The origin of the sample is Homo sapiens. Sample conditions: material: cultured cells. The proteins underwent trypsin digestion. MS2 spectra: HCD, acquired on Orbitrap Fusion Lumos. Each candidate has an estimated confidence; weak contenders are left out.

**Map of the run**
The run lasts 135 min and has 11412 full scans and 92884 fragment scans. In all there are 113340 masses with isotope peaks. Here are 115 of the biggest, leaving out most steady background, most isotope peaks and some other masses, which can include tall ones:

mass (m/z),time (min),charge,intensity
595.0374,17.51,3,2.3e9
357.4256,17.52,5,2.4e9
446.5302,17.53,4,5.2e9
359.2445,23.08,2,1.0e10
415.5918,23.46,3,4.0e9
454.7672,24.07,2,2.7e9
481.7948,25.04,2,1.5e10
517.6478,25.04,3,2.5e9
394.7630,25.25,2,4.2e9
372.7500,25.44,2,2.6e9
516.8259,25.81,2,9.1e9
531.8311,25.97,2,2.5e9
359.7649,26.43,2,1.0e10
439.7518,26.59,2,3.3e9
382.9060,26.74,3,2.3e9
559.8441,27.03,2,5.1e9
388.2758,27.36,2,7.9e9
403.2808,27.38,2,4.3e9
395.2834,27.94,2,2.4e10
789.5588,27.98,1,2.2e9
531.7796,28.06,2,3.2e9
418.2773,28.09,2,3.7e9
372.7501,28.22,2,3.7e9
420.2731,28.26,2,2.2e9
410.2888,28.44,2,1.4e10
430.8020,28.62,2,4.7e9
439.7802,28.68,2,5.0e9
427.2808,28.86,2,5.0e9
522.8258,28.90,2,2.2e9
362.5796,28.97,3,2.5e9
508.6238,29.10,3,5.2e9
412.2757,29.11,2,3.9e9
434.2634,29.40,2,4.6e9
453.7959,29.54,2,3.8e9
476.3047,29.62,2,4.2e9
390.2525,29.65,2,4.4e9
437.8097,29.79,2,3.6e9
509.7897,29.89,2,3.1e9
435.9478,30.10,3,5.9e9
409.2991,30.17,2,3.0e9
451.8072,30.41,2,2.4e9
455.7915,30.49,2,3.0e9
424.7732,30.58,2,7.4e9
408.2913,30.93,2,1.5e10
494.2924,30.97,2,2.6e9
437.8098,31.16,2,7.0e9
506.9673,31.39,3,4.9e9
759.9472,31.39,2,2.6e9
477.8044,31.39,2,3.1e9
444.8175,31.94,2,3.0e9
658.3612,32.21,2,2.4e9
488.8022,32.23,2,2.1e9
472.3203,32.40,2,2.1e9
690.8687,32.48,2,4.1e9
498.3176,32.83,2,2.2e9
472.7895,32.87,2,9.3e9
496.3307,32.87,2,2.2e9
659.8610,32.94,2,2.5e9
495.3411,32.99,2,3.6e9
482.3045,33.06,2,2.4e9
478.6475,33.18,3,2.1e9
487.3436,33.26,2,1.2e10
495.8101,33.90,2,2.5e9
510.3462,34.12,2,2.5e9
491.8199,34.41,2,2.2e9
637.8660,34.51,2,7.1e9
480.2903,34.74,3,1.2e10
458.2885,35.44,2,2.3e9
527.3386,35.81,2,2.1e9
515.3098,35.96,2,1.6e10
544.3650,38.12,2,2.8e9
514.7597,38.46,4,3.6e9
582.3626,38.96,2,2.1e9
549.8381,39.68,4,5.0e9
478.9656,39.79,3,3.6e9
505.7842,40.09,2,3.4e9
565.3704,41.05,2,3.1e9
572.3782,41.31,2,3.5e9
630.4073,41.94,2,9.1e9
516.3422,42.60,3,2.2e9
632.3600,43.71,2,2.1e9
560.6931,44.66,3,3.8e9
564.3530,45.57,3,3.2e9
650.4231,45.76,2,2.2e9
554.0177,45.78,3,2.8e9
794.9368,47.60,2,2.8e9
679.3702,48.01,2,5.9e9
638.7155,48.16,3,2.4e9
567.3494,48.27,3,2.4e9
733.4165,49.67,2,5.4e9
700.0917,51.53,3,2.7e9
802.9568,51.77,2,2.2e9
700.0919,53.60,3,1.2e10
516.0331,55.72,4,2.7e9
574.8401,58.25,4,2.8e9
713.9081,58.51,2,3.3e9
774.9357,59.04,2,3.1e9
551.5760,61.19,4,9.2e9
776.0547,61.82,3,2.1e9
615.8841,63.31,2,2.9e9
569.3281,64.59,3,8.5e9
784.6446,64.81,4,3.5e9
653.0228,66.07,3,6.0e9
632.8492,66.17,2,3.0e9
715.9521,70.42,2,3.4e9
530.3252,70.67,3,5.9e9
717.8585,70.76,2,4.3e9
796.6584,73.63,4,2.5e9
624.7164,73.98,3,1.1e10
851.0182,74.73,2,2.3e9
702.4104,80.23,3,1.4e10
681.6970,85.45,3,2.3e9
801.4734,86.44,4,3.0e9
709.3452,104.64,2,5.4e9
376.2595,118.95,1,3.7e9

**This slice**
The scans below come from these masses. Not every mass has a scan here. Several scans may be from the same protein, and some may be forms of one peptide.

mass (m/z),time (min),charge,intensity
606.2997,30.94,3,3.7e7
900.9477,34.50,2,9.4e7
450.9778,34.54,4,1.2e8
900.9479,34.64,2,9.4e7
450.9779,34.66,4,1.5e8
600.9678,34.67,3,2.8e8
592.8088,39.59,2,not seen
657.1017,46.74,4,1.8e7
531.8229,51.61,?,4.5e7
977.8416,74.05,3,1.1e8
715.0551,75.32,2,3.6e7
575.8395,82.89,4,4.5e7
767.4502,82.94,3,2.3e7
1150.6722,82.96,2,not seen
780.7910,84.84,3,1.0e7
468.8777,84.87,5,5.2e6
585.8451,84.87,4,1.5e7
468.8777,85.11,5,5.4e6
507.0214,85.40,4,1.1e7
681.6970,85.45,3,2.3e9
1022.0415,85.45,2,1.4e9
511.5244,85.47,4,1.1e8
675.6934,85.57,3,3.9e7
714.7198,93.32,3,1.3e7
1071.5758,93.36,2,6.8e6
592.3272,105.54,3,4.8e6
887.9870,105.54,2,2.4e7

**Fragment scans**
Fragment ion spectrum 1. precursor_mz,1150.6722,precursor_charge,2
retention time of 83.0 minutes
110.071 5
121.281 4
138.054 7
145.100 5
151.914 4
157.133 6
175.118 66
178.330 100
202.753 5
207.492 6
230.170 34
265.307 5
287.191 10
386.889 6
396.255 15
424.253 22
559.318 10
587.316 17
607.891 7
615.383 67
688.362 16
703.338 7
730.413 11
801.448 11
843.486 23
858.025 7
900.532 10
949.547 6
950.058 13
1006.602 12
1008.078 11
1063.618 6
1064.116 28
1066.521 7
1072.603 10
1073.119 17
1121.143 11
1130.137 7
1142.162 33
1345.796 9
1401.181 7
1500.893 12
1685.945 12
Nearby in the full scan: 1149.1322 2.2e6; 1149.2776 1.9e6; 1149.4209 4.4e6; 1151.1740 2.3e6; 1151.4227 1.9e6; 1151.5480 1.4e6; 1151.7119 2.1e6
Candidate peptides:
- (tmt)-GHYTIGK(tmt)EIIDLVLDR	0.99
From: Tubulin alpha-1B chain (TUBA1B, P68363) (or a close relative)
Annotation: 175.118 y1 +R | 615.383 y5 | 730.413 y6 +D | 843.486 y7 +I | 287.191 b1 +(tmt)-G | 424.253 b2 +H | 587.316 b3 +Y | 688.362 b4 +T | 801.448 b5 +I | 1685.945 b11 | 949.547 b13^2 +LV | 1063.618 b15^2 +LD | 396.255 a2 | 559.318 a3 | 1142.162 prec-NH3^2 | 110.071 H immonium | 230.170 whole tag

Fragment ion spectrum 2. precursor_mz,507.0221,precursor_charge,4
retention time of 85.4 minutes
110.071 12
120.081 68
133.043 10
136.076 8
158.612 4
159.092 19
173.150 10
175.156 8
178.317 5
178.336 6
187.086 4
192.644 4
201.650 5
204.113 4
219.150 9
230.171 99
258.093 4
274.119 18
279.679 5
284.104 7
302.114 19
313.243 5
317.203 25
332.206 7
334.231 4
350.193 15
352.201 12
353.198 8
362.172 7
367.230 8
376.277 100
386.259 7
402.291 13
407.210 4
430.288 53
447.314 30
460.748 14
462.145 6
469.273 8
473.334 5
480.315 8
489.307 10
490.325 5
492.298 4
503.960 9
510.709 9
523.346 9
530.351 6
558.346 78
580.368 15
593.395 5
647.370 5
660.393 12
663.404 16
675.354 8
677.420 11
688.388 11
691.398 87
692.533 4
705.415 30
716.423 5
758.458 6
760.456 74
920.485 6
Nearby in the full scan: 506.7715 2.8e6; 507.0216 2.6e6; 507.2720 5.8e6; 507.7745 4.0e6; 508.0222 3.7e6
Candidate peptides:
- (tmt)-SIQFVDWC(cam)PT(-h2o)GFK(tmt)	0.90
From: Tubulin alpha-1B chain (TUBA1B, P68363) (or a close relative)
Annotation: 376.277 y1 +K(tmt) | 523.346 y2 +F | 580.368 y3 +G | 663.404 y4 +T(-h2o) | 332.206 y4^2 | 760.456 y5 +P | 920.485 y6 +C(cam) | 460.748 y6^2 | 317.203 b1 +(tmt)-S | 430.288 b2 +I | 558.346 b3 +Q | 705.415 b4 +F | 688.388 b4-NH3 | 402.291 a2 | 530.351 a3 | 677.420 a4 | 258.093 int. C(cam)P | 274.119 int. DW-CO | 302.114 int. DW | 362.172 int. FVD | 462.145 int. DWC(cam) | 120.081 F immonium | 133.043 C(cam) immonium | 159.092 W immonium | 230.171 whole tag

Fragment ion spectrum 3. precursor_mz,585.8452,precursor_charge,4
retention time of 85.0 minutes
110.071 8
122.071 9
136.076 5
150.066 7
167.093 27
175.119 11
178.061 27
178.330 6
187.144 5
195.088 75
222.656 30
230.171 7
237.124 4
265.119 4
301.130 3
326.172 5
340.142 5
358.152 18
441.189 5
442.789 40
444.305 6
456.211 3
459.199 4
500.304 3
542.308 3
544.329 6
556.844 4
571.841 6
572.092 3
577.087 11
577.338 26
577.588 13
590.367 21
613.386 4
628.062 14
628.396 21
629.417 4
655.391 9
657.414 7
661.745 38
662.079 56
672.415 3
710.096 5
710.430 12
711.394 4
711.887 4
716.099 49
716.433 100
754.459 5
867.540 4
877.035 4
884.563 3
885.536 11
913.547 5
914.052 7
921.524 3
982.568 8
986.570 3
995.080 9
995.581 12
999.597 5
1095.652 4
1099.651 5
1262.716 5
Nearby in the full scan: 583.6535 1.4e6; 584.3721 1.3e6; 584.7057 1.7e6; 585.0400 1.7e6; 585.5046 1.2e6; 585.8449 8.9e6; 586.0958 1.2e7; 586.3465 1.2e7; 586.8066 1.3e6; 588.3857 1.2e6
Candidate peptides:
- GHYTIGK(tmt)EIIDLVLDRIR	0.99
From: Tubulin alpha-1B chain (TUBA1B, P68363) (or a close relative)
Annotation: 175.119 y1 +R | 444.305 y3 +RI | 222.656 y3^2 | 672.415 y5 +LD | 884.563 y7 +LV | 442.789 y7^2 | 999.597 y8 +D | 500.304 y8^2 | 556.844 y9^2 +I | 613.386 y10^2 +I | 590.367 y13^3 +GK(tmt)E | 628.062 y14^3 +I | 661.745 y15^3 +T | 716.099 y16^3 +Y | 195.088 b2 +GH | 358.152 b3 +Y | 459.199 b4 +T | 986.570 b7 +IGK(tmt) | 542.308 y4-NH3 | 655.391 y5-NH3 | 754.459 y6-NH3 | 867.540 y7-NH3 | 982.568 y8-NH3 | 1095.652 y9-NH3 | 340.142 b3-H2O | 441.189 b4-H2O | 167.093 a2 | 237.124 int. YT-CO | 265.119 int. YT | 301.130 int. HY | 544.329 int. GK(tmt)E | 629.417 int. TIGK(tmt) | 657.414 int. IGK(tmt)E | 110.071 H immonium | 136.076 Y immonium | 230.171 whole tag | 628.396 y14^3 iso1 | 662.079 y15^3 iso1 | 716.433 y16^3 iso1

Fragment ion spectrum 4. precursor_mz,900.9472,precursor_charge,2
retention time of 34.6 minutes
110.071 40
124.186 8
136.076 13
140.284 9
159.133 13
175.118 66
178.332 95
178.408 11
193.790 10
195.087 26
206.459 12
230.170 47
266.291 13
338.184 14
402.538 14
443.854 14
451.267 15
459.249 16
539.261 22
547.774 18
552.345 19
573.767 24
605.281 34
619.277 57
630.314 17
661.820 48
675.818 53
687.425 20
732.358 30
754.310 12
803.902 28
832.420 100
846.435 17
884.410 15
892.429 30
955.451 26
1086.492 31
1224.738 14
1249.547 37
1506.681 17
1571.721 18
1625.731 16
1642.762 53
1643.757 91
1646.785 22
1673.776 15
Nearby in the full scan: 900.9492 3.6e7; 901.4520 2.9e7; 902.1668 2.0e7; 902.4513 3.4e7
Candidate peptides:
- HGK(tmt)YMAC(cam)C(cam)LLYR	0.99
From: Tubulin alpha-1B chain (TUBA1B, P68363) (or a close relative)
Annotation: 175.118 y1 +R | 338.184 y2 +Y | 451.267 y3 +L | 884.410 y6 +C(cam)C(cam)L | 955.451 y7 +A | 1086.492 y8 +M | 1249.547 y9 +Y | 803.902 y10^2 +K(tmt) | 832.420 y11^2 +G | 195.087 b2 +HG | 552.345 b3 +K(tmt) | 846.435 b5 +YM | 459.249 b6^2 +A | 539.261 b7^2 +C(cam) | 619.277 b8^2 +C(cam) | 675.818 b9^2 +L | 732.358 b10^2 +L | 1646.785 y11-NH3 | 892.429 prec-NH3^2 | 110.071 H immonium | 136.076 Y immonium | 230.170 whole tag

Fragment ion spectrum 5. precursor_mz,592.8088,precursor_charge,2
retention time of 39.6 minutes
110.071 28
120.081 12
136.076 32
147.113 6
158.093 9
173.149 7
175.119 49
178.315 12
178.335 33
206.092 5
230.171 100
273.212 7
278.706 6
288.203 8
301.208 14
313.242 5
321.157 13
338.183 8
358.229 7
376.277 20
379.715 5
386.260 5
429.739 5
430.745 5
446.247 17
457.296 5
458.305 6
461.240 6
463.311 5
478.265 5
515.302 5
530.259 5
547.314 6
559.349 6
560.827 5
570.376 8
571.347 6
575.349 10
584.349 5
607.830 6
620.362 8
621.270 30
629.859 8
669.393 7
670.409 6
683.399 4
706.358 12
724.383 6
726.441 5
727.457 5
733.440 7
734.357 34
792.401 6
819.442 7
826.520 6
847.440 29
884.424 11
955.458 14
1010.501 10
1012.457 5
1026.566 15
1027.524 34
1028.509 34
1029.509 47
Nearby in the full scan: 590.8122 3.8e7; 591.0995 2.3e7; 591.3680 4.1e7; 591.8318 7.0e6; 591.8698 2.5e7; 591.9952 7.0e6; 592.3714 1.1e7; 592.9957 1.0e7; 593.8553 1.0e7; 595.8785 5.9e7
Candidate peptides:
- (tmt)-AC(cam)C(cam)LLYR	0.98
From: Tubulin alpha-1B chain (TUBA1B, P68363) (or a close relative)
Annotation: 175.119 y1 +R | 338.183 y2 +Y | 724.383 y5 +C(cam)LL | 301.208 b1 +(tmt)-A | 461.240 b2 +C(cam) | 621.270 b3 +C(cam) | 734.357 b4 +L | 847.440 b5 +L | 1010.501 b6 +Y | 158.093 y1-NH3 | 321.157 y2-NH3 | 273.212 a1 | 706.358 a4 | 819.442 a5 | 136.076 Y immonium | 230.171 whole tag

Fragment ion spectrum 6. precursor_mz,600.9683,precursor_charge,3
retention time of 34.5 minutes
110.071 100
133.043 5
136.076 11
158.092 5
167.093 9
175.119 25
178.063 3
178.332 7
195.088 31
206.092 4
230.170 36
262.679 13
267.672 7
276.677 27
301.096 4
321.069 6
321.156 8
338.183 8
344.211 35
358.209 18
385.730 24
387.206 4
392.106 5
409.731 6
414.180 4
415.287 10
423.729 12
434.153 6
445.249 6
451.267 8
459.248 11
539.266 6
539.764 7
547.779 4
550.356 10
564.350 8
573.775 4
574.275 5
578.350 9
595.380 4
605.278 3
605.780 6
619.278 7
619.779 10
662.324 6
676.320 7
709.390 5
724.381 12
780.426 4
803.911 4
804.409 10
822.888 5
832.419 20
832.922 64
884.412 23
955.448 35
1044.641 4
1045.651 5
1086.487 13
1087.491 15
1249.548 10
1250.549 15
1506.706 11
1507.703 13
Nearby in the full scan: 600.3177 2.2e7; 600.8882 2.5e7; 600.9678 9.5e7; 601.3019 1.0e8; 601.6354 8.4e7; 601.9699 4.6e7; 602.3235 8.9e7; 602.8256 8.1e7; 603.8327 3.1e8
The same neutral mass as scan 4, in a different charge state and at about the same time. Shared peaks include that scan's y2, y3, y6, y7, y8, y9, y10^2 and y11^2.
Candidate peptides:
- HGK(tmt)YMAC(cam)C(cam)LLYR	0.99
From: Tubulin alpha-1B chain (TUBA1B, P68363) (or a close relative)
Annotation: 175.119 y1 +R | 338.183 y2 +Y | 451.267 y3 +L | 564.350 y4 +L | 724.381 y5 +C(cam) | 884.412 y6 +C(cam) | 955.448 y7 +A | 1086.487 y8 +M | 1249.548 y9 +Y | 803.911 y10^2 +K(tmt) | 832.419 y11^2 +G | 195.088 b2 +HG | 276.677 b3^2 +K(tmt) | 358.209 b4^2 +Y | 423.729 b5^2 +M | 459.248 b6^2 +A | 539.266 b7^2 +C(cam) | 619.278 b8^2 +C(cam) | 158.092 y1-NH3 | 321.156 y2-NH3 | 267.672 b3-H2O^2 | 167.093 a2 | 321.069 int. C(cam)C(cam) | 387.206 int. C(cam)LL | 392.106 int. AC(cam)C(cam) | 415.287 int. GK(tmt) | 434.153 int. C(cam)C(cam)L | 578.350 int. GK(tmt)Y | 709.390 int. GK(tmt)YM | 110.071 H immonium | 133.043 C(cam) immonium | 136.076 Y immonium | 230.170 whole tag | 539.764 b7^2 iso1 | 619.779 b8^2 iso1 | 1087.491 y8 iso1 | 1250.549 y9 iso1

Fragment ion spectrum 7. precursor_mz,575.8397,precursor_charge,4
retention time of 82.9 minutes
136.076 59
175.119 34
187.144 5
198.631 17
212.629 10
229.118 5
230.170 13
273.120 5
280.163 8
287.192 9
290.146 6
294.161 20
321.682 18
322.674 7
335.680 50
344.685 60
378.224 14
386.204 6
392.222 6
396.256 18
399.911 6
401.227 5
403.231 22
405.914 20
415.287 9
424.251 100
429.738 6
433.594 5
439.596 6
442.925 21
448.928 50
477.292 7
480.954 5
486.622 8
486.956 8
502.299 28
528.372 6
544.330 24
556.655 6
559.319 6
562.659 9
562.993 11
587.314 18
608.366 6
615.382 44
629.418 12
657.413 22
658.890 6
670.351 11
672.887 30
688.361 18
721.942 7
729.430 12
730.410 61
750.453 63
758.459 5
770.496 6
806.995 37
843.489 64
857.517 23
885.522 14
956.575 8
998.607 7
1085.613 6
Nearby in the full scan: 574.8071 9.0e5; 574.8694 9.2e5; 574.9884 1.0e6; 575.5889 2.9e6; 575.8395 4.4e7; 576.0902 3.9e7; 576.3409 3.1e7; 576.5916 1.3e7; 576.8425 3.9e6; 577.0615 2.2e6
Same neutral mass as scan 1, in a different charge state and at about the same time. The peaks in common include scan 1's b1, b2, b3, b4, y1, y5, y6 and y7.
Candidate peptides:
- (tmt)-GHYTIGK(tmt)EIIDLVLDR	0.99
From: Tubulin alpha-1B chain (TUBA1B, P68363) (or a close relative)
Annotation: 175.119 y1 +R | 290.146 y2 +D | 403.231 y3 +L | 502.299 y4 +V | 615.382 y5 +L | 730.410 y6 +D | 843.489 y7 +I | 956.575 y8 +I | 1085.613 y9 +E | 721.942 y10^2 +K(tmt) | 750.453 y11^2 +G | 806.995 y12^2 +I | 857.517 y13^2 +T | 287.192 b1 +(tmt)-G | 424.251 b2 +H | 212.629 b2^2 | 587.314 b3 +Y | 294.161 b3^2 | 688.361 b4 +T | 344.685 b4^2 | 401.227 b5^2 +I | 429.738 b6^2 +G | 608.366 b7^2 +K(tmt) | 405.914 b7^3 | 672.887 b8^2 +E | 448.928 b8^3 | 729.430 b9^2 +I | 486.622 b9^3 | 562.659 b11^3 +ID | 273.120 y2-NH3 | 386.204 y3-NH3 | 670.351 b4-H2O | 335.680 b4-H2O^2 | 392.222 b5-H2O^2 | 396.256 a2 | 559.319 a3 | 229.118 int. ID | 415.287 int. GK(tmt) | 528.372 int. IGK(tmt) | 544.330 int. GK(tmt)E | 629.418 int. TIGK(tmt) | 657.413 int. IGK(tmt)E | 136.076 Y immonium | 230.170 whole tag | 486.956 b9^3 iso1 | 562.993 b11^3 iso1

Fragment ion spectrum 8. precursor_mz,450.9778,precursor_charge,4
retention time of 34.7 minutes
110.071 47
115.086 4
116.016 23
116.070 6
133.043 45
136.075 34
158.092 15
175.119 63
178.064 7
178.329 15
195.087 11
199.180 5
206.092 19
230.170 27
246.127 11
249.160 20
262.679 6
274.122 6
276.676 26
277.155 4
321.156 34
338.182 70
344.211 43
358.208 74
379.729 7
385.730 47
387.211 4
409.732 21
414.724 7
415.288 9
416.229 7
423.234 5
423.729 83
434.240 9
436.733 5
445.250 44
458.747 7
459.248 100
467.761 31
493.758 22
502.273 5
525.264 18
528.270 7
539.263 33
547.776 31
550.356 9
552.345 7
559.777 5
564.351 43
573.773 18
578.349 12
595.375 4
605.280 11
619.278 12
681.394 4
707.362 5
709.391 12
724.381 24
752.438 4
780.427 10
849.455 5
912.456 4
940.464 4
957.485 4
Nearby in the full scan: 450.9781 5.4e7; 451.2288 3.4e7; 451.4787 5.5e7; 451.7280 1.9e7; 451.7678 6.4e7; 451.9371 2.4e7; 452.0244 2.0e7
The same neutral mass as scan 6, at another charge and at about the same time. Recurring here: scan 6's b5^2, b6^2, b7^2, b8^2, y1, y2, y4 and y5.
Candidate peptides:
- HGK(tmt)YMAC(cam)C(cam)LLYR	0.99
From: Tubulin alpha-1B chain (TUBA1B, P68363) (or a close relative)
Annotation: 175.119 y1 +R | 338.182 y2 +Y | 564.351 y4 +LL | 724.381 y5 +C(cam) | 195.087 b2 +HG | 552.345 b3 +K(tmt) | 276.676 b3^2 | 358.208 b4^2 +Y | 423.729 b5^2 +M | 459.248 b6^2 +A | 539.263 b7^2 +C(cam) | 619.278 b8^2 +C(cam) | 158.092 y1-NH3 | 321.156 y2-NH3 | 434.240 y3-NH3 | 707.362 y5-NH3 | 414.724 b5-H2O^2 | 246.127 int. C(cam)L-CO | 249.160 int. LY-CO | 274.122 int. C(cam)L | 277.155 int. LY | 415.288 int. GK(tmt) | 578.349 int. GK(tmt)Y | 709.391 int. GK(tmt)YM | 110.071 H immonium | 133.043 C(cam) immonium | 136.075 Y immonium | 230.170 whole tag

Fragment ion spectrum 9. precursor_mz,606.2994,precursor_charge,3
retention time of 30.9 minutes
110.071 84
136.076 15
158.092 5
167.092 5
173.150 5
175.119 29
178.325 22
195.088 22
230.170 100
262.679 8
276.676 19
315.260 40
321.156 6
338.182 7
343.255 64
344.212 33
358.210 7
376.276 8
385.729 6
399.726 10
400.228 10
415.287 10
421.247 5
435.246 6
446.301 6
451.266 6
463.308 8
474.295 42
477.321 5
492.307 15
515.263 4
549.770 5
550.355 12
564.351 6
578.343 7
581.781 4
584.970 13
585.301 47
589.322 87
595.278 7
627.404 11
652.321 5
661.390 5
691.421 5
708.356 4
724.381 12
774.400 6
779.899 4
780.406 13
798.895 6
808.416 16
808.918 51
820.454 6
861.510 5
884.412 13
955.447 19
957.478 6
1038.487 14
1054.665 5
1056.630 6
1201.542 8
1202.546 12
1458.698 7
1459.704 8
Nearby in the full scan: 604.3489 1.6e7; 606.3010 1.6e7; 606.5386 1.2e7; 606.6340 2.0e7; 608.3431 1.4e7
Compared with scan 6, the neutral mass is about 15.99 Da heavier. Shared peaks include scan 6's b4^2, y1, y2, y3, y4, y5, y6 and y7.
Candidate peptides:
- HGK(tmt)YM(ox)AC(cam)C(cam)LLYR	0.99
From: Tubulin alpha-1B chain (TUBA1B, P68363) (or a close relative)
Annotation: 175.119 y1 +R | 338.182 y2 +Y | 451.266 y3 +L | 564.351 y4 +L | 724.381 y5 +C(cam) | 884.412 y6 +C(cam) | 955.447 y7 +A | 195.088 b2 +HG | 276.676 b3^2 +K(tmt) | 358.210 b4^2 +Y | 158.092 y1-NH3 | 321.156 y2-NH3 | 1038.487 y8-CH4SO | 1201.542 y9-CH4SO | 167.092 a2 | 584.970 prec-CH4SO^3 | 110.071 H immonium | 136.076 Y immonium | 230.170 whole tag | 1202.546 y9-CH4SO iso1

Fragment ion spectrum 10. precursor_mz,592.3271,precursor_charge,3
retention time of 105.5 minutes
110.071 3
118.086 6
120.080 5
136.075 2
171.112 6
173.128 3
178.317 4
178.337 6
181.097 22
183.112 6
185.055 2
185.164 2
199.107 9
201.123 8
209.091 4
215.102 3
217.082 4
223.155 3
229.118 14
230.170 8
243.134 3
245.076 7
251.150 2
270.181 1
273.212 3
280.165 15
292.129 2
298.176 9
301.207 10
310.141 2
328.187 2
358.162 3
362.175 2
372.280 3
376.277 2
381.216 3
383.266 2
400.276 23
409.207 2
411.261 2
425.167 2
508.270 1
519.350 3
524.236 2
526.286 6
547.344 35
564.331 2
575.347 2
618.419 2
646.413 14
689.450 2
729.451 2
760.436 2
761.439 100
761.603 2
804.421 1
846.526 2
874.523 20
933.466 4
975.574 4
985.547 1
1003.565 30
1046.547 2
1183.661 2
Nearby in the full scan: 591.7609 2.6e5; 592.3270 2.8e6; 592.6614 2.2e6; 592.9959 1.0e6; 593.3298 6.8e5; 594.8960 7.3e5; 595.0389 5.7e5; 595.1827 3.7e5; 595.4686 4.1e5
Candidate peptides:
- (tmt)-AVFVDLEPTVIDEV	0.99
From: Tubulin alpha-1B chain (TUBA1B, P68363) (or a close relative)
Annotation: 118.086 y1 +V | 301.207 b1 +(tmt)-A | 400.276 b2 +V | 547.344 b3 +F | 646.413 b4 +V | 761.439 b5 +D | 874.523 b6 +L | 1003.565 b7 +E | 229.118 y2-H2O | 985.547 b7-H2O | 1183.661 b9-H2O | 273.212 a1 | 372.280 a2 | 519.350 a3 | 618.419 a4 | 846.526 a6 | 975.574 a7 | 171.112 int. PT-CO | 173.128 int. TV-CO | 181.097 int. PT-H2O | 183.112 int. TV-H2O | 199.107 int. PT | 201.123 int. TV | 215.102 int. VD | 217.082 int. DE-CO | 243.134 int. LE | 245.076 int. DE | 280.165 int. PTV-H2O | 298.176 int. PTV | 328.187 int. VDL | 358.162 int. DLE | 411.261 int. PTVI | 526.286 int. PTVID | 120.080 F immonium | 230.170 whole tag

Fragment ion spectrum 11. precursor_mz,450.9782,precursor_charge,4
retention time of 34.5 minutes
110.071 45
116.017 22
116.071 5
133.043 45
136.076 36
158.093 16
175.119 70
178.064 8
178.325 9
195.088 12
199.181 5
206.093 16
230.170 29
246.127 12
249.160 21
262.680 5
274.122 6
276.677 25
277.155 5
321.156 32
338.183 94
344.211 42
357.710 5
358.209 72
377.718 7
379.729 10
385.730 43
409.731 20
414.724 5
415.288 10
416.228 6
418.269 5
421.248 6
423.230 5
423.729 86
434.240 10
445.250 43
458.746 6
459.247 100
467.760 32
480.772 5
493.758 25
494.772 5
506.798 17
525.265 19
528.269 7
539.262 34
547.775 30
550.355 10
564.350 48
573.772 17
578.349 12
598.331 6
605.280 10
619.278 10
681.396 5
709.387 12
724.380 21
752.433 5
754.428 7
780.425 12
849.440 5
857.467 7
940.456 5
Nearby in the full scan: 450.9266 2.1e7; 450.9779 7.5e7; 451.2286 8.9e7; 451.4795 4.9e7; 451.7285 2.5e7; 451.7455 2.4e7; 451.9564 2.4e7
Same neutral mass as scan 6, in a different charge state and at about the same time. Shared peaks include scan 6's b5^2, b6^2, b7^2, b8^2, y1, y2, y4 and y5.
Candidate peptides:
- HGK(tmt)YMAC(cam)C(cam)LLYR	0.99
From: Tubulin alpha-1B chain (TUBA1B, P68363) (or a close relative)
Annotation: 175.119 y1 +R | 338.183 y2 +Y | 564.350 y4 +LL | 724.380 y5 +C(cam) | 195.088 b2 +HG | 276.677 b3^2 +K(tmt) | 358.209 b4^2 +Y | 423.729 b5^2 +M | 459.247 b6^2 +A | 539.262 b7^2 +C(cam) | 619.278 b8^2 +C(cam) | 158.093 y1-NH3 | 321.156 y2-NH3 | 434.240 y3-NH3 | 414.724 b5-H2O^2 | 246.127 int. C(cam)L-CO | 249.160 int. LY-CO | 274.122 int. C(cam)L | 277.155 int. LY | 415.288 int. GK(tmt) | 578.349 int. GK(tmt)Y | 709.387 int. GK(tmt)YM | 110.071 H immonium | 133.043 C(cam) immonium | 136.076 Y immonium | 230.170 whole tag

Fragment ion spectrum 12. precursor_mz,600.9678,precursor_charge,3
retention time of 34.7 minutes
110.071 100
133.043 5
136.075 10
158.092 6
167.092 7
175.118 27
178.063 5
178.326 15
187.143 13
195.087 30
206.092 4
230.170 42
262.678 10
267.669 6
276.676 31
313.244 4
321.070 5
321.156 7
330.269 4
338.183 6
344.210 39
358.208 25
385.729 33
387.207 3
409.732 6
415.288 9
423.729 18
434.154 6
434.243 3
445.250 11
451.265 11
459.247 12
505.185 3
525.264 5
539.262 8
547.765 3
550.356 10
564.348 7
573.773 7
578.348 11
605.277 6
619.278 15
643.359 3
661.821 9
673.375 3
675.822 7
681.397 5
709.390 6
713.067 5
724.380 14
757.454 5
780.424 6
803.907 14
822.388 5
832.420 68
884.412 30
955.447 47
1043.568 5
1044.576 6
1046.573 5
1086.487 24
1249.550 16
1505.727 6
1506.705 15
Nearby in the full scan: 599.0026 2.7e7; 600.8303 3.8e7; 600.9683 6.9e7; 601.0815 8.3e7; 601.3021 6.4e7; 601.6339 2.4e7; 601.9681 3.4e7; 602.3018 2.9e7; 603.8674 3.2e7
Same neutral mass as scan 8, in a different charge state and at about the same time. Shared peaks include that scan's b5^2, b6^2, b7^2, b8^2, y1, y2, y4 and y5.
Candidate peptides:
- HGK(tmt)YMAC(cam)C(cam)LLYR	0.99
From: Tubulin alpha-1B chain (TUBA1B, P68363) (or a close relative)
Annotation: 175.118 y1 +R | 338.183 y2 +Y | 451.265 y3 +L | 564.348 y4 +L | 724.380 y5 +C(cam) | 884.412 y6 +C(cam) | 955.447 y7 +A | 1086.487 y8 +M | 1249.550 y9 +Y | 803.907 y10^2 +K(tmt) | 832.420 y11^2 +G | 195.087 b2 +HG | 276.676 b3^2 +K(tmt) | 358.208 b4^2 +Y | 423.729 b5^2 +M | 459.247 b6^2 +A | 539.262 b7^2 +C(cam) | 619.278 b8^2 +C(cam) | 675.822 b9^2 +L | 158.092 y1-NH3 | 321.156 y2-NH3 | 434.243 y3-NH3 | 267.669 b3-H2O^2 | 167.092 a2 | 321.070 int. C(cam)C(cam) | 387.207 int. C(cam)LL | 415.288 int. GK(tmt) | 434.154 int. C(cam)C(cam)L | 578.348 int. GK(tmt)Y | 709.390 int. GK(tmt)YM | 110.071 H immonium | 133.043 C(cam) immonium | 136.075 Y immonium | 230.170 whole tag

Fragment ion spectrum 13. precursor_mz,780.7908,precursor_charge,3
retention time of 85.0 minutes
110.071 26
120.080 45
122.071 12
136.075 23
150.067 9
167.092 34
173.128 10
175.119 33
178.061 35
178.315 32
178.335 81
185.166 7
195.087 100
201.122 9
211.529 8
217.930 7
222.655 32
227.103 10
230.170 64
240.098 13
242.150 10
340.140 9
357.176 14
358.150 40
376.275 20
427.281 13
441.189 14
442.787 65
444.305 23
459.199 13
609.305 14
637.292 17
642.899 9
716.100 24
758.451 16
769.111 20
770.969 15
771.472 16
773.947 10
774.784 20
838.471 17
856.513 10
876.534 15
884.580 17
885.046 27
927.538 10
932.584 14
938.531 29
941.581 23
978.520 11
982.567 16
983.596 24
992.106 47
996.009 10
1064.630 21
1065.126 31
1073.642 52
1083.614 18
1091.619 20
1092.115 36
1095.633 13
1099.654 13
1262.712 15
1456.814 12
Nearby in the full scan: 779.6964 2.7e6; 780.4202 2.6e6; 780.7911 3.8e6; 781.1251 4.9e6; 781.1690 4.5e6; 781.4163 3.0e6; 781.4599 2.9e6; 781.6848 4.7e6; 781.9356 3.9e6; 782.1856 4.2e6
Same neutral mass as scan 3, in a different charge state and at about the same time. Shared peaks include that scan's b2, b3, b4, y1, y3, y3^2, y7^2 and y16^3.
Candidate peptides:
- GHYTIGK(tmt)EIIDLVLDRIR	0.90
From: Tubulin alpha-1B chain (TUBA1B, P68363) (or a close relative)
Annotation: 175.119 y1 +R | 444.305 y3 +RI | 222.655 y3^2 | 771.472 y6 +VLD | 442.787 y7^2 +L | 885.046 y13^2 | 941.581 y14^2 +I | 992.106 y15^2 +T | 1073.642 y16^2 +Y | 716.100 y16^3 | 195.087 b2 +GH | 358.150 b3 +Y | 459.199 b4 +T | 1456.814 b11 | 1083.614 b17^2 | 427.281 y3-NH3 | 982.567 y8-NH3 | 876.534 y13-NH3^2 | 932.584 y14-H2O^2 | 983.596 y15-NH3^2 | 1064.630 y16-H2O^2 | 1065.126 y16-NH3^2 | 340.140 b3-H2O | 441.189 b4-H2O | 167.092 a2 | 774.784 prec-H2O^3 | 110.071 H immonium | 136.075 Y immonium | 230.170 whole tag

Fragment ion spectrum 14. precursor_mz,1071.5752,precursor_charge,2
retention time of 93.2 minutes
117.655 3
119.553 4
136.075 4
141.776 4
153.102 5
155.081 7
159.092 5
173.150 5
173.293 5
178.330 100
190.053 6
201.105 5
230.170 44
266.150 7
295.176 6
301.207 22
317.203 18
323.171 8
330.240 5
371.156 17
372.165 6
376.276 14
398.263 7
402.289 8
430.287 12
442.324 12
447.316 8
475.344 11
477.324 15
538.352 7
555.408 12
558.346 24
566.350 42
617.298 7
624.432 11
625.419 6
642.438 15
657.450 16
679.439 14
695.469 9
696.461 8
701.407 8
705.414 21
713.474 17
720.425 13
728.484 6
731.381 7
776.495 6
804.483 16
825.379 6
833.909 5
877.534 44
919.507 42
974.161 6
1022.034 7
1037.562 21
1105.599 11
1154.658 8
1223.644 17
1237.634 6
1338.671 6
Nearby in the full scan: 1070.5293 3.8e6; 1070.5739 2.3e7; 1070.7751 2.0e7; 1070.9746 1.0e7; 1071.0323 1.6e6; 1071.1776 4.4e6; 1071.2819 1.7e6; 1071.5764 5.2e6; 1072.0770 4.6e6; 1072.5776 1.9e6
Compared with scan 2, this peptide measures about 117.08 Da heavier. The peaks in common include that scan's b1, b2, b3 and b4. Moved by the same mass: that scan's y5 to 877.534 (y6 here), y6 to 1037.562 (y7 here).
Candidate peptides:
- (tmt)-SIQFVDWC(cam)PTGFK(tmt)V	0.99
From: Tubulin alpha-1B chain (TUBA1B, P68363) (or a close relative)
Annotation: 475.344 y2 +K(tmt)V | 679.439 y4 +GF | 877.534 y6 +PT | 1037.562 y7 +C(cam) | 1223.644 y8 +W | 1338.671 y9 +D | 317.203 b1 +(tmt)-S | 430.287 b2 +I | 558.346 b3 +Q | 705.414 b4 +F | 804.483 b5 +V | 919.507 b6 +D | 402.289 a2 | 159.092 W immonium | 230.170 whole tag

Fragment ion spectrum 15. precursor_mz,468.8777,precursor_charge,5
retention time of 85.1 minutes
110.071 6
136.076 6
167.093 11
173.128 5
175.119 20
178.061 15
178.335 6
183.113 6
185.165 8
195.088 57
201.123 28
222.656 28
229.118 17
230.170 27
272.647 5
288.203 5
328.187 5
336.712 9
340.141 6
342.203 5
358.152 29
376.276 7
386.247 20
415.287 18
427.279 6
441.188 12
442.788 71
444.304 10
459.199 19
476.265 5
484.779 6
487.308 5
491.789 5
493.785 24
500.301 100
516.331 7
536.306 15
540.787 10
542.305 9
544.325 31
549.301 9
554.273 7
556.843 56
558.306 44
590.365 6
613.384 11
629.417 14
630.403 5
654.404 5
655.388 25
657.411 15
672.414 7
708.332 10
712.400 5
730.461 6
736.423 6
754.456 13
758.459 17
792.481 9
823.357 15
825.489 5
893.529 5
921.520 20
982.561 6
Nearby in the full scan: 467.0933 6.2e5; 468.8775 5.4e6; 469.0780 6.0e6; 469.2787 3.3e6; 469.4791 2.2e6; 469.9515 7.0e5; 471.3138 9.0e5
Same neutral mass as scan 3, in a different charge state and at about the same time. The peaks in common include scan 3's y3, y3^2, y5, y7^2, y8^2, y9^2, y10^2 and y13^3.
Candidate peptides:
- GHYTIGK(tmt)EIIDLVLDRIR	0.99
From: Tubulin alpha-1B chain (TUBA1B, P68363) (or a close relative)
Annotation: 175.119 y1 +R | 288.203 y2 +I | 444.304 y3 +R | 222.656 y3^2 | 672.414 y5 +LD | 336.712 y5^2 | 386.247 y6^2 +V | 442.788 y7^2 +L | 500.301 y8^2 +D | 556.843 y9^2 +I | 613.384 y10^2 +I | 590.365 y13^3 +GK(tmt)E | 195.088 b2 +GH | 358.152 b3 +Y | 459.199 b4 +T | 493.785 b7^2 +IGK(tmt) | 558.306 b8^2 +E | 427.279 y3-NH3 | 542.305 y4-NH3 | 654.404 y5-H2O | 655.388 y5-NH3 | 754.456 y6-NH3 | 982.561 y8-NH3 | 491.789 y8-NH3^2 | 340.141 b3-H2O | 441.188 b4-H2O | 554.273 b5-H2O | 484.779 b7-H2O^2 | 549.301 b8-H2O^2 | 167.093 a2 | 201.123 int. ID-CO | 229.118 int. ID | 328.187 int. DLV | 342.203 int. IID | 415.287 int. GK(tmt) | 487.308 int. K(tmt)E | 544.325 int. GK(tmt)E | 629.417 int. TIGK(tmt) | 657.411 int. IGK(tmt)E | 110.071 H immonium | 136.076 Y immonium | 230.170 whole tag

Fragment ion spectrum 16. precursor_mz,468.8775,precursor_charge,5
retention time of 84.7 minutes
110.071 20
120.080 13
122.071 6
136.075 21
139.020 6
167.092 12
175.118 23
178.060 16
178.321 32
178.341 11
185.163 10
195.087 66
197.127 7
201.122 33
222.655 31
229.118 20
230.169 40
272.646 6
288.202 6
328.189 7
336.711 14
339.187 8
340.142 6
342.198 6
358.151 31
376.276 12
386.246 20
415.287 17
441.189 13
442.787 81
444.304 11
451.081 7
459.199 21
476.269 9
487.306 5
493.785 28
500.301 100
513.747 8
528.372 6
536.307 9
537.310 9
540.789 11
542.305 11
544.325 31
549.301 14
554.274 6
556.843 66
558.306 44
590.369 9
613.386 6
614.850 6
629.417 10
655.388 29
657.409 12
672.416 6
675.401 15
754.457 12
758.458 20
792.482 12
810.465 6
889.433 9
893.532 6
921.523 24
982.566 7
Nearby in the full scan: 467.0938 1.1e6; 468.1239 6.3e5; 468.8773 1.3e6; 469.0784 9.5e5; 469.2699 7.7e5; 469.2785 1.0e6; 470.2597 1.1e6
The same neutral mass as scan 13, in a different charge state and at about the same time. Shared peaks include scan 13's b2, b3, b4, y1, y3, y3^2 and y7^2.
Candidate peptides:
- GHYTIGK(tmt)EIIDLVLDRIR	0.99
From: Tubulin alpha-1B chain (TUBA1B, P68363) (or a close relative)
Annotation: 175.118 y1 +R | 288.202 y2 +I | 444.304 y3 +R | 222.655 y3^2 | 672.416 y5 +LD | 336.711 y5^2 | 386.246 y6^2 +V | 442.787 y7^2 +L | 500.301 y8^2 +D | 556.843 y9^2 +I | 613.386 y10^2 +I | 590.369 y13^3 +GK(tmt)E | 195.087 b2 +GH | 358.151 b3 +Y | 459.199 b4 +T | 493.785 b7^2 +IGK(tmt) | 558.306 b8^2 +E | 614.850 b9^2 +I | 542.305 y4-NH3 | 655.388 y5-NH3 | 754.457 y6-NH3 | 982.566 y8-NH3 | 340.142 b3-H2O | 441.189 b4-H2O | 554.274 b5-H2O | 549.301 b8-H2O^2 | 167.092 a2 | 201.122 int. ID-CO | 229.118 int. ID | 328.189 int. DLV | 415.287 int. GK(tmt) | 487.306 int. K(tmt)E | 528.372 int. IGK(tmt) | 544.325 int. GK(tmt)E | 629.417 int. TIGK(tmt) | 657.409 int. IGK(tmt)E | 110.071 H immonium | 136.075 Y immonium | 230.169 whole tag

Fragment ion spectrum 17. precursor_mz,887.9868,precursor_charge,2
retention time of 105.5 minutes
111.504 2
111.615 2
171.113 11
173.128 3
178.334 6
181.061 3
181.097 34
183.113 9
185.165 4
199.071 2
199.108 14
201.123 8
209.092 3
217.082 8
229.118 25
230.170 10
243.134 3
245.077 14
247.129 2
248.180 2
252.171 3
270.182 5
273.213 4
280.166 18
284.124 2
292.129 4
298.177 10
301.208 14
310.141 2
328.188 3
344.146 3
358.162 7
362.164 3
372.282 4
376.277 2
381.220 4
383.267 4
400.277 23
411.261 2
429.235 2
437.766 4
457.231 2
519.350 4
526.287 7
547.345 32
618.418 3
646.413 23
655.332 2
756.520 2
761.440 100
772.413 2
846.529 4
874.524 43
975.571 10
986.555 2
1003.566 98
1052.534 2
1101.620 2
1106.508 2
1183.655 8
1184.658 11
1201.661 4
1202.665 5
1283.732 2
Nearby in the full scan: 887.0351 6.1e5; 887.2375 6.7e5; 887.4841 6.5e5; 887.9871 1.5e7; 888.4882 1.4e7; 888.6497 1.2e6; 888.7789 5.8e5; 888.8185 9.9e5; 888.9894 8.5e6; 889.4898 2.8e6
Same neutral mass as scan 10, at another charge and at about the same time. The peaks in common include scan 10's b1, b2, b3, b4, b5, b6 and b7.
Candidate peptides:
- (tmt)-AVFVDLEPTVIDEV	0.99
From: Tubulin alpha-1B chain (TUBA1B, P68363) (or a close relative)
Annotation: 247.129 y2 +EV | 772.413 y7 | 301.208 b1 +(tmt)-A | 400.277 b2 +V | 547.345 b3 +F | 646.413 b4 +V | 761.440 b5 +D | 874.524 b6 +L | 1003.566 b7 +E | 1201.661 b9 +PT | 229.118 y2-H2O | 344.146 y3-H2O | 457.231 y4-H2O | 1183.655 b9-H2O | 273.213 a1 | 372.282 a2 | 519.350 a3 | 618.418 a4 | 846.529 a6 | 975.571 a7 | 171.113 int. PT-CO | 173.128 int. TV-CO | 181.097 int. PT-H2O | 183.113 int. TV-H2O | 199.108 int. PT | 201.123 int. TV | 217.082 int. DE-CO | 243.134 int. LE | 245.077 int. DE | 280.166 int. PTV-H2O | 298.177 int. PTV | 328.188 int. VDL | 358.162 int. DLE | 411.261 int. PTVI | 429.235 int. TVID | 526.287 int. PTVID | 655.332 int. PTVIDE | 230.170 whole tag | 1184.658 b9-H2O iso1 | 1202.665 b9 iso1

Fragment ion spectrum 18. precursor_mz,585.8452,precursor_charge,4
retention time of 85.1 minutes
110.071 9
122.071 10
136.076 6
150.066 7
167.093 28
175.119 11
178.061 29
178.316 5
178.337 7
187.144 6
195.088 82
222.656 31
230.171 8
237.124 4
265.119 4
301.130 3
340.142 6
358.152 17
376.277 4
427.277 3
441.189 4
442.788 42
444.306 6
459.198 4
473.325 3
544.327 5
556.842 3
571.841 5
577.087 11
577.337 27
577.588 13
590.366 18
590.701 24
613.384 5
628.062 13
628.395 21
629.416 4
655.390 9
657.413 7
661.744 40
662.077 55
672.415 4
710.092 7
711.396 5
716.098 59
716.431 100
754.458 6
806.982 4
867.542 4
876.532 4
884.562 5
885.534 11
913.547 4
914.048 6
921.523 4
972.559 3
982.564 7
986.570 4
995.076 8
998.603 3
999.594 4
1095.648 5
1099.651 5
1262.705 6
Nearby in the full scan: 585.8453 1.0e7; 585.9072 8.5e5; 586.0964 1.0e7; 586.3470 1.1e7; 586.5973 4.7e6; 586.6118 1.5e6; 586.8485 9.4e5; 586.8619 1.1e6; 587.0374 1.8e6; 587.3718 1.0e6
The same precursor as scan 3 and at about the same time. Shared peaks include that scan's y7^2, y8, y9^2, y10^2, y13^3, y14^3, y15^3 and y16^3.
Candidate peptides:
- GHYTIGK(tmt)EIIDLVLDRIR	0.99
From: Tubulin alpha-1B chain (TUBA1B, P68363) (or a close relative)
Annotation: 175.119 y1 +R | 444.306 y3 +RI | 222.656 y3^2 | 672.415 y5 +LD | 884.562 y7 +LV | 442.788 y7^2 | 999.594 y8 +D | 556.842 y9^2 +I | 613.384 y10^2 +I | 590.366 y13^3 +GK(tmt)E | 628.062 y14^3 +I | 661.744 y15^3 +T | 716.098 y16^3 +Y | 195.088 b2 +GH | 358.152 b3 +Y | 459.198 b4 +T | 986.570 b7 +IGK(tmt) | 427.277 y3-NH3 | 655.390 y5-NH3 | 754.458 y6-NH3 | 867.542 y7-NH3 | 982.564 y8-NH3 | 1095.648 y9-NH3 | 876.532 y13-NH3^2 | 340.142 b3-H2O | 441.189 b4-H2O | 167.093 a2 | 237.124 int. YT-CO | 265.119 int. YT | 301.130 int. HY | 544.327 int. GK(tmt)E | 629.416 int. TIGK(tmt) | 657.413 int. IGK(tmt)E | 110.071 H immonium | 136.076 Y immonium | 230.171 whole tag | 590.701 y13^3 iso1 | 628.395 y14^3 iso1 | 662.077 y15^3 iso1 | 716.431 y16^3 iso1

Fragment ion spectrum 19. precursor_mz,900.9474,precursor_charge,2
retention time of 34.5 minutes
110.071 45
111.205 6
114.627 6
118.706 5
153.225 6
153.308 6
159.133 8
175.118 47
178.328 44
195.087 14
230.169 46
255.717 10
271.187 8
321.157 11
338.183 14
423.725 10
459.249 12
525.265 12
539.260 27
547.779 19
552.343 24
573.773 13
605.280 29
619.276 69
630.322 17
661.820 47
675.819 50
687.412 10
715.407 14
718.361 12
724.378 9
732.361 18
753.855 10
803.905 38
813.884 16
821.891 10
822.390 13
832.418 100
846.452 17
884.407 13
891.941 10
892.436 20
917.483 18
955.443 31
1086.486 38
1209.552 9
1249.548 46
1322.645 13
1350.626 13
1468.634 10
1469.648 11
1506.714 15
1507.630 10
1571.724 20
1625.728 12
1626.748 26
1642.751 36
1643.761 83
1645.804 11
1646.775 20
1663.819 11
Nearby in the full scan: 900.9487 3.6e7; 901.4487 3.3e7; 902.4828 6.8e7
Same precursor as scan 4 and at about the same time. Shared peaks include scan 4's y1, y2, y6, y7, y8, y9, y10^2 and y11^2.
Candidate peptides:
- HGK(tmt)YMAC(cam)C(cam)LLYR	0.99
From: Tubulin alpha-1B chain (TUBA1B, P68363) (or a close relative)
Annotation: 175.118 y1 +R | 338.183 y2 +Y | 724.378 y5 +C(cam)LL | 884.407 y6 +C(cam) | 955.443 y7 +A | 1086.486 y8 +M | 1249.548 y9 +Y | 803.905 y10^2 +K(tmt) | 1663.819 y11 +G | 832.418 y11^2 | 195.087 b2 +HG | 552.343 b3 +K(tmt) | 715.407 b4 +Y | 846.452 b5 +M | 917.483 b6 +A | 459.249 b6^2 | 539.260 b7^2 +C(cam) | 619.276 b8^2 +C(cam) | 1350.626 b9 +L | 675.819 b9^2 | 732.361 b10^2 +L | 813.884 b11^2 +Y | 321.157 y2-NH3 | 687.412 a4 | 891.941 prec-H2O^2 | 892.436 prec-NH3^2 | 110.071 H immonium | 230.169 whole tag

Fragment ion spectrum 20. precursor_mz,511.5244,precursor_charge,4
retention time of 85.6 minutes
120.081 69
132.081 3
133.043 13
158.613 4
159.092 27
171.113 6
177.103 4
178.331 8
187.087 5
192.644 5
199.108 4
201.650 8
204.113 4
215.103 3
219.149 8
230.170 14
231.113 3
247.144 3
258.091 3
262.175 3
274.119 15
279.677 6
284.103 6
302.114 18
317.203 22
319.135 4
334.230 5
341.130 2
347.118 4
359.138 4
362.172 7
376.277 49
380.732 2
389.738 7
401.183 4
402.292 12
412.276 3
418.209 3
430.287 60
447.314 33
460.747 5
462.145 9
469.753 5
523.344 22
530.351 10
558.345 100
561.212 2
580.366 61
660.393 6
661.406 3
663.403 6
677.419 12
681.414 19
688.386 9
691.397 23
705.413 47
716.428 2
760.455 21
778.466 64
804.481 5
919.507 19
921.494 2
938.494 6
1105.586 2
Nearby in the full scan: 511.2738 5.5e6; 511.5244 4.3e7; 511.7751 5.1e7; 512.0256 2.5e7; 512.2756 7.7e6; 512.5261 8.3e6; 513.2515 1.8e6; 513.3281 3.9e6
Against scan 2, this peptide measures about 18.01 Da heavier. The peaks in common include that scan's b1, b2, b3, b4, y1, y2 and y3. Moved by the same mass, divided by the ion's charge: scan 2's y4 to 681.414, y5 to 778.466, y6 to 938.494, y6^2 to 469.753.
Candidate peptides:
- (tmt)-SIQFVDWC(cam)PTGFK(tmt)	0.99
From: Tubulin alpha-1B chain (TUBA1B, P68363) (or a close relative)
Annotation: 376.277 y1 +K(tmt) | 523.344 y2 +F | 262.175 y2^2 | 580.366 y3 +G | 681.414 y4 +T | 778.466 y5 +P | 389.738 y5^2 | 938.494 y6 +C(cam) | 469.753 y6^2 | 317.203 b1 +(tmt)-S | 430.287 b2 +I | 558.345 b3 +Q | 705.413 b4 +F | 804.481 b5 +V | 919.507 b6 +D | 1105.586 b7 +W | 663.403 y4-H2O | 760.455 y5-H2O | 380.732 y5-H2O^2 | 460.747 y6-H2O^2 | 412.276 b2-H2O | 688.386 b4-NH3 | 402.292 a2 | 530.351 a3 | 677.419 a4 | 171.113 int. PT-CO | 199.108 int. PT | 215.103 int. VD | 219.149 int. FV-CO | 247.144 int. FV | 258.091 int. C(cam)P | 274.119 int. DW-CO | 302.114 int. DW | 341.130 int. C(cam)PT-H2O | 347.118 int. WC(cam) | 359.138 int. C(cam)PT | 362.172 int. FVD | 401.183 int. VDW | 462.145 int. DWC(cam) | 561.212 int. VDWC(cam) | 120.081 F immonium | 133.043 C(cam) immonium | 159.092 W immonium | 230.170 whole tag

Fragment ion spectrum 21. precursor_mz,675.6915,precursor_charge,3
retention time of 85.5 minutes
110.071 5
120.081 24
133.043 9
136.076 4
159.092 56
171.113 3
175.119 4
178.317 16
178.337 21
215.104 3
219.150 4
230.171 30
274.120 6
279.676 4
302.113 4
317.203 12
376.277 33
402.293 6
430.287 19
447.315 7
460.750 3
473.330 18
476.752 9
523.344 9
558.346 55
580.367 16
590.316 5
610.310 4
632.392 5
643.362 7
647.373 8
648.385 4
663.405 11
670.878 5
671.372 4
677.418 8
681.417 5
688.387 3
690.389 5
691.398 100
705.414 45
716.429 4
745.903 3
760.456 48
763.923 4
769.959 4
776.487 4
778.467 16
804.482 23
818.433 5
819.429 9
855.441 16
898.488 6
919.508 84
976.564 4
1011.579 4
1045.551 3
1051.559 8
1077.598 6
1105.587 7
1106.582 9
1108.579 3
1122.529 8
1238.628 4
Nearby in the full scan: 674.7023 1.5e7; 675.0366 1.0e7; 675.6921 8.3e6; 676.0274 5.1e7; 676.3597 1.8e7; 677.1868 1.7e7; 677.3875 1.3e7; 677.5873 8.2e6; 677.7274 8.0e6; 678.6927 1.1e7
The same neutral mass as scan 2, at another charge and at about the same time. Shared peaks include scan 2's b3, b4, y1, y2, y3, y4, y5 and y6^2.
Candidate peptides:
- (tmt)-SIQFVDWC(cam)PT(-h2o)GFK(tmt)	0.80
From: Tubulin alpha-1B chain (TUBA1B, P68363) (or a close relative), if the peptide is right
Annotation: 376.277 y1 +K(tmt) | 523.344 y2 +F | 580.367 y3 +G | 663.405 y4 +T(-h2o) | 760.456 y5 +P | 460.750 y6^2 +C(cam) | 317.203 b1 +(tmt)-S | 430.287 b2 +I | 558.346 b3 +Q | 705.414 b4 +F | 804.482 b5 +V | 919.508 b6 +D | 1105.587 b7 +W | 688.387 b4-NH3 | 402.293 a2 | 677.418 a4 | 776.487 a5 | 1077.598 a7 | 215.104 int. VD | 274.120 int. DW-CO | 302.113 int. DW | 120.081 F immonium | 133.043 C(cam) immonium | 159.092 W immonium | 230.171 whole tag | 1106.582 b7 iso1

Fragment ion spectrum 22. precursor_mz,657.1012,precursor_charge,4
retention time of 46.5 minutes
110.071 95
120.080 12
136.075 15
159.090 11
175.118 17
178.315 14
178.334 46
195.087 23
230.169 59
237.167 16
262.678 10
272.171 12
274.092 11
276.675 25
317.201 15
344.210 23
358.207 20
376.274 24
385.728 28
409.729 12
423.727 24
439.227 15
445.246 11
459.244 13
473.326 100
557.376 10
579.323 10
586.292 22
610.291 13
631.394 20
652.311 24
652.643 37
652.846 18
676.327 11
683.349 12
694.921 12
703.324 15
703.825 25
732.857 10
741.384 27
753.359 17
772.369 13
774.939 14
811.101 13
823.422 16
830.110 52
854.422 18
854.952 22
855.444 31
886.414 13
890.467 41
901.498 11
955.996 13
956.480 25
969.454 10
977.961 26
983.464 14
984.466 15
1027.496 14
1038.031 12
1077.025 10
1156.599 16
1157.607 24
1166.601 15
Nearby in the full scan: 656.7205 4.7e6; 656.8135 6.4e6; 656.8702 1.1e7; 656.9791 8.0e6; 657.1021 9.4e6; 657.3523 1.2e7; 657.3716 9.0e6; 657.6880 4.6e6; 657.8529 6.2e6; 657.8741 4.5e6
Relative to scan 11, this peptide measures about 824.49 Da heavier. Shared peaks include scan 11's b2, b3^2, b4^2, b5^2 and b6^2.
Candidate peptides:
- HGK(tmt)YMAC(cam)C(cam)LLYRGDVVPK(tmt)	0.99
From: Tubulin alpha-1B chain (TUBA1B, P68363) (or a close relative)
Annotation: 376.274 y1 +K(tmt) | 473.326 y2 +P | 237.167 y2^2 | 694.921 y10^2 | 774.939 y11^2 +C(cam) | 854.952 y12^2 +C(cam) | 890.467 y13^2 +A | 955.996 y14^2 +M | 811.101 y16^3 +K(tmt)Y | 830.110 y17^3 +G | 195.087 b2 +HG | 276.675 b3^2 +K(tmt) | 358.207 b4^2 +Y | 423.727 b5^2 +M | 459.244 b6^2 +A | 977.961 b14^2 | 652.311 b14^3 | 1027.496 b15^2 +V | 1077.025 b16^2 +V | 969.454 b14-NH3^2 | 652.846 prec-NH3^4 | 110.071 H immonium | 136.075 Y immonium | 230.169 whole tag | 652.643 b14^3 iso1

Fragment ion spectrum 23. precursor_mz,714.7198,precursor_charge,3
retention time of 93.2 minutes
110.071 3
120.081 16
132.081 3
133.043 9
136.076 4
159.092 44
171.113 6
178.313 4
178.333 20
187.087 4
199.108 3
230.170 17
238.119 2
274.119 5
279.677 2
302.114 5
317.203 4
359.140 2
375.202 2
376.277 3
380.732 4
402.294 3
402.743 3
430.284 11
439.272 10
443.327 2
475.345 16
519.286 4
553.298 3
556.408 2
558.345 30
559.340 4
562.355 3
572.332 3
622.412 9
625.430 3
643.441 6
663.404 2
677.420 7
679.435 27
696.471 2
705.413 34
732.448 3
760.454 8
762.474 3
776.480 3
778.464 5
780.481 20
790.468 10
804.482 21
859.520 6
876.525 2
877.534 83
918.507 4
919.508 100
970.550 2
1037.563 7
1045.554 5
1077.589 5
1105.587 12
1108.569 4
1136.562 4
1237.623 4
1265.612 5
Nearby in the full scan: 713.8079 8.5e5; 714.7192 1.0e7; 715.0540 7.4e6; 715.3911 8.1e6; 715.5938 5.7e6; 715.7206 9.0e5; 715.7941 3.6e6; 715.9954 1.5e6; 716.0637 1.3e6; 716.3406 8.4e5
The same neutral mass as scan 14, in a different charge state and at about the same time. Recurring here: scan 14's b3, b4, b5, b6, y2, y4, y6 and y7.
Candidate peptides:
- (tmt)-SIQFVDWC(cam)PTGFK(tmt)V	0.99
From: Tubulin alpha-1B chain (TUBA1B, P68363) (or a close relative)
Annotation: 475.345 y2 +K(tmt)V | 622.412 y3 +F | 679.435 y4 +G | 780.481 y5 +T | 877.534 y6 +P | 439.272 y6^2 | 1037.563 y7 +C(cam) | 519.286 y7^2 | 317.203 b1 +(tmt)-S | 430.284 b2 +I | 558.345 b3 +Q | 705.413 b4 +F | 804.482 b5 +V | 919.508 b6 +D | 1105.587 b7 +W | 1265.612 b8 +C(cam) | 762.474 y5-H2O | 859.520 y6-H2O | 402.294 a2 | 677.420 a4 | 1077.589 a7 | 1237.623 a8 | 171.113 int. PT-CO | 199.108 int. PT | 274.119 int. DW-CO | 302.114 int. DW | 359.140 int. C(cam)PT | 375.202 int. QFV | 562.355 int. GFK(tmt) | 663.404 int. TGFK(tmt) | 760.454 int. PTGFK(tmt) | 120.081 F immonium | 133.043 C(cam) immonium | 159.092 W immonium | 230.170 whole tag

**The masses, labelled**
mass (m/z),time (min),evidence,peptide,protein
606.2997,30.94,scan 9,HGK(tmt)YM(ox)AC(cam)C(cam)LLYR,TUBA1B (or a close relative)
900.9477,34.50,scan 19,HGK(tmt)YMAC(cam)C(cam)LLYR,TUBA1B (or a close relative)
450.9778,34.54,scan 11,HGK(tmt)YMAC(cam)C(cam)LLYR,TUBA1B (or a close relative)
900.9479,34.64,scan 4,HGK(tmt)YMAC(cam)C(cam)LLYR,TUBA1B (or a close relative)
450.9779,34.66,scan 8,HGK(tmt)YMAC(cam)C(cam)LLYR,TUBA1B (or a close relative)
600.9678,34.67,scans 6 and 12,HGK(tmt)YMAC(cam)C(cam)LLYR,TUBA1B (or a close relative)
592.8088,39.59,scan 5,(tmt)-AC(cam)C(cam)LLYR,TUBA1B (or a close relative)
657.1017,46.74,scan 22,HGK(tmt)YMAC(cam)C(cam)LLYRGDVVPK(tmt),TUBA1B (or a close relative)
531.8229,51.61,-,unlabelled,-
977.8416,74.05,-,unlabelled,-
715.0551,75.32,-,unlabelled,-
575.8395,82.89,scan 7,(tmt)-GHYTIGK(tmt)EIIDLVLDR,TUBA1B (or a close relative)
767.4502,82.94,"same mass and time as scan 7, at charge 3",(tmt)-GHYTIGK(tmt)EIIDLVLDR,TUBA1B (or a close relative)
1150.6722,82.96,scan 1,(tmt)-GHYTIGK(tmt)EIIDLVLDR,TUBA1B (or a close relative)
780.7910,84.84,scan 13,GHYTIGK(tmt)EIIDLVLDRIR,TUBA1B (or a close relative)
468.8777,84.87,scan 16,GHYTIGK(tmt)EIIDLVLDRIR,TUBA1B (or a close relative)
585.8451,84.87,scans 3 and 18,GHYTIGK(tmt)EIIDLVLDRIR,TUBA1B (or a close relative)
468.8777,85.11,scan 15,GHYTIGK(tmt)EIIDLVLDRIR,TUBA1B (or a close relative)
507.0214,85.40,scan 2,(tmt)-SIQFVDWC(cam)PT(-h2o)GFK(tmt),TUBA1B (or a close relative)
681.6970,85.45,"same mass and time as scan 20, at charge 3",(tmt)-SIQFVDWC(cam)PTGFK(tmt),TUBA1B (or a close relative)
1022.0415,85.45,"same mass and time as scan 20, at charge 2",(tmt)-SIQFVDWC(cam)PTGFK(tmt),TUBA1B (or a close relative)
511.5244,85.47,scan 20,(tmt)-SIQFVDWC(cam)PTGFK(tmt),TUBA1B (or a close relative)
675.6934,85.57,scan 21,(tmt)-SIQFVDWC(cam)PT(-h2o)GFK(tmt) (uncertain),"TUBA1B (or a close relative), if the peptide is right"
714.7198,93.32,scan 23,(tmt)-SIQFVDWC(cam)PTGFK(tmt)V,TUBA1B (or a close relative)
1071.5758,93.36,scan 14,(tmt)-SIQFVDWC(cam)PTGFK(tmt)V,TUBA1B (or a close relative)
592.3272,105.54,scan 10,(tmt)-AVFVDLEPTVIDEV,TUBA1B (or a close relative)
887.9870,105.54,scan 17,(tmt)-AVFVDLEPTVIDEV,TUBA1B (or a close relative)

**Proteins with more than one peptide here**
- Scans 1, 2, 3, 4, 5, 6, 7, 8, 9, 10, 11, 12, 13, 14, 15, 16, 17, 18, 19, 20, 22 and 23: 8 peptides of Tubulin alpha-1B chain (TUBA1B, P68363). These scans cover residues 65-78, 106-123, 309-326 and 340-353 of its 451 residues. Each could also come from a close relative. Scan 21 may belong here too.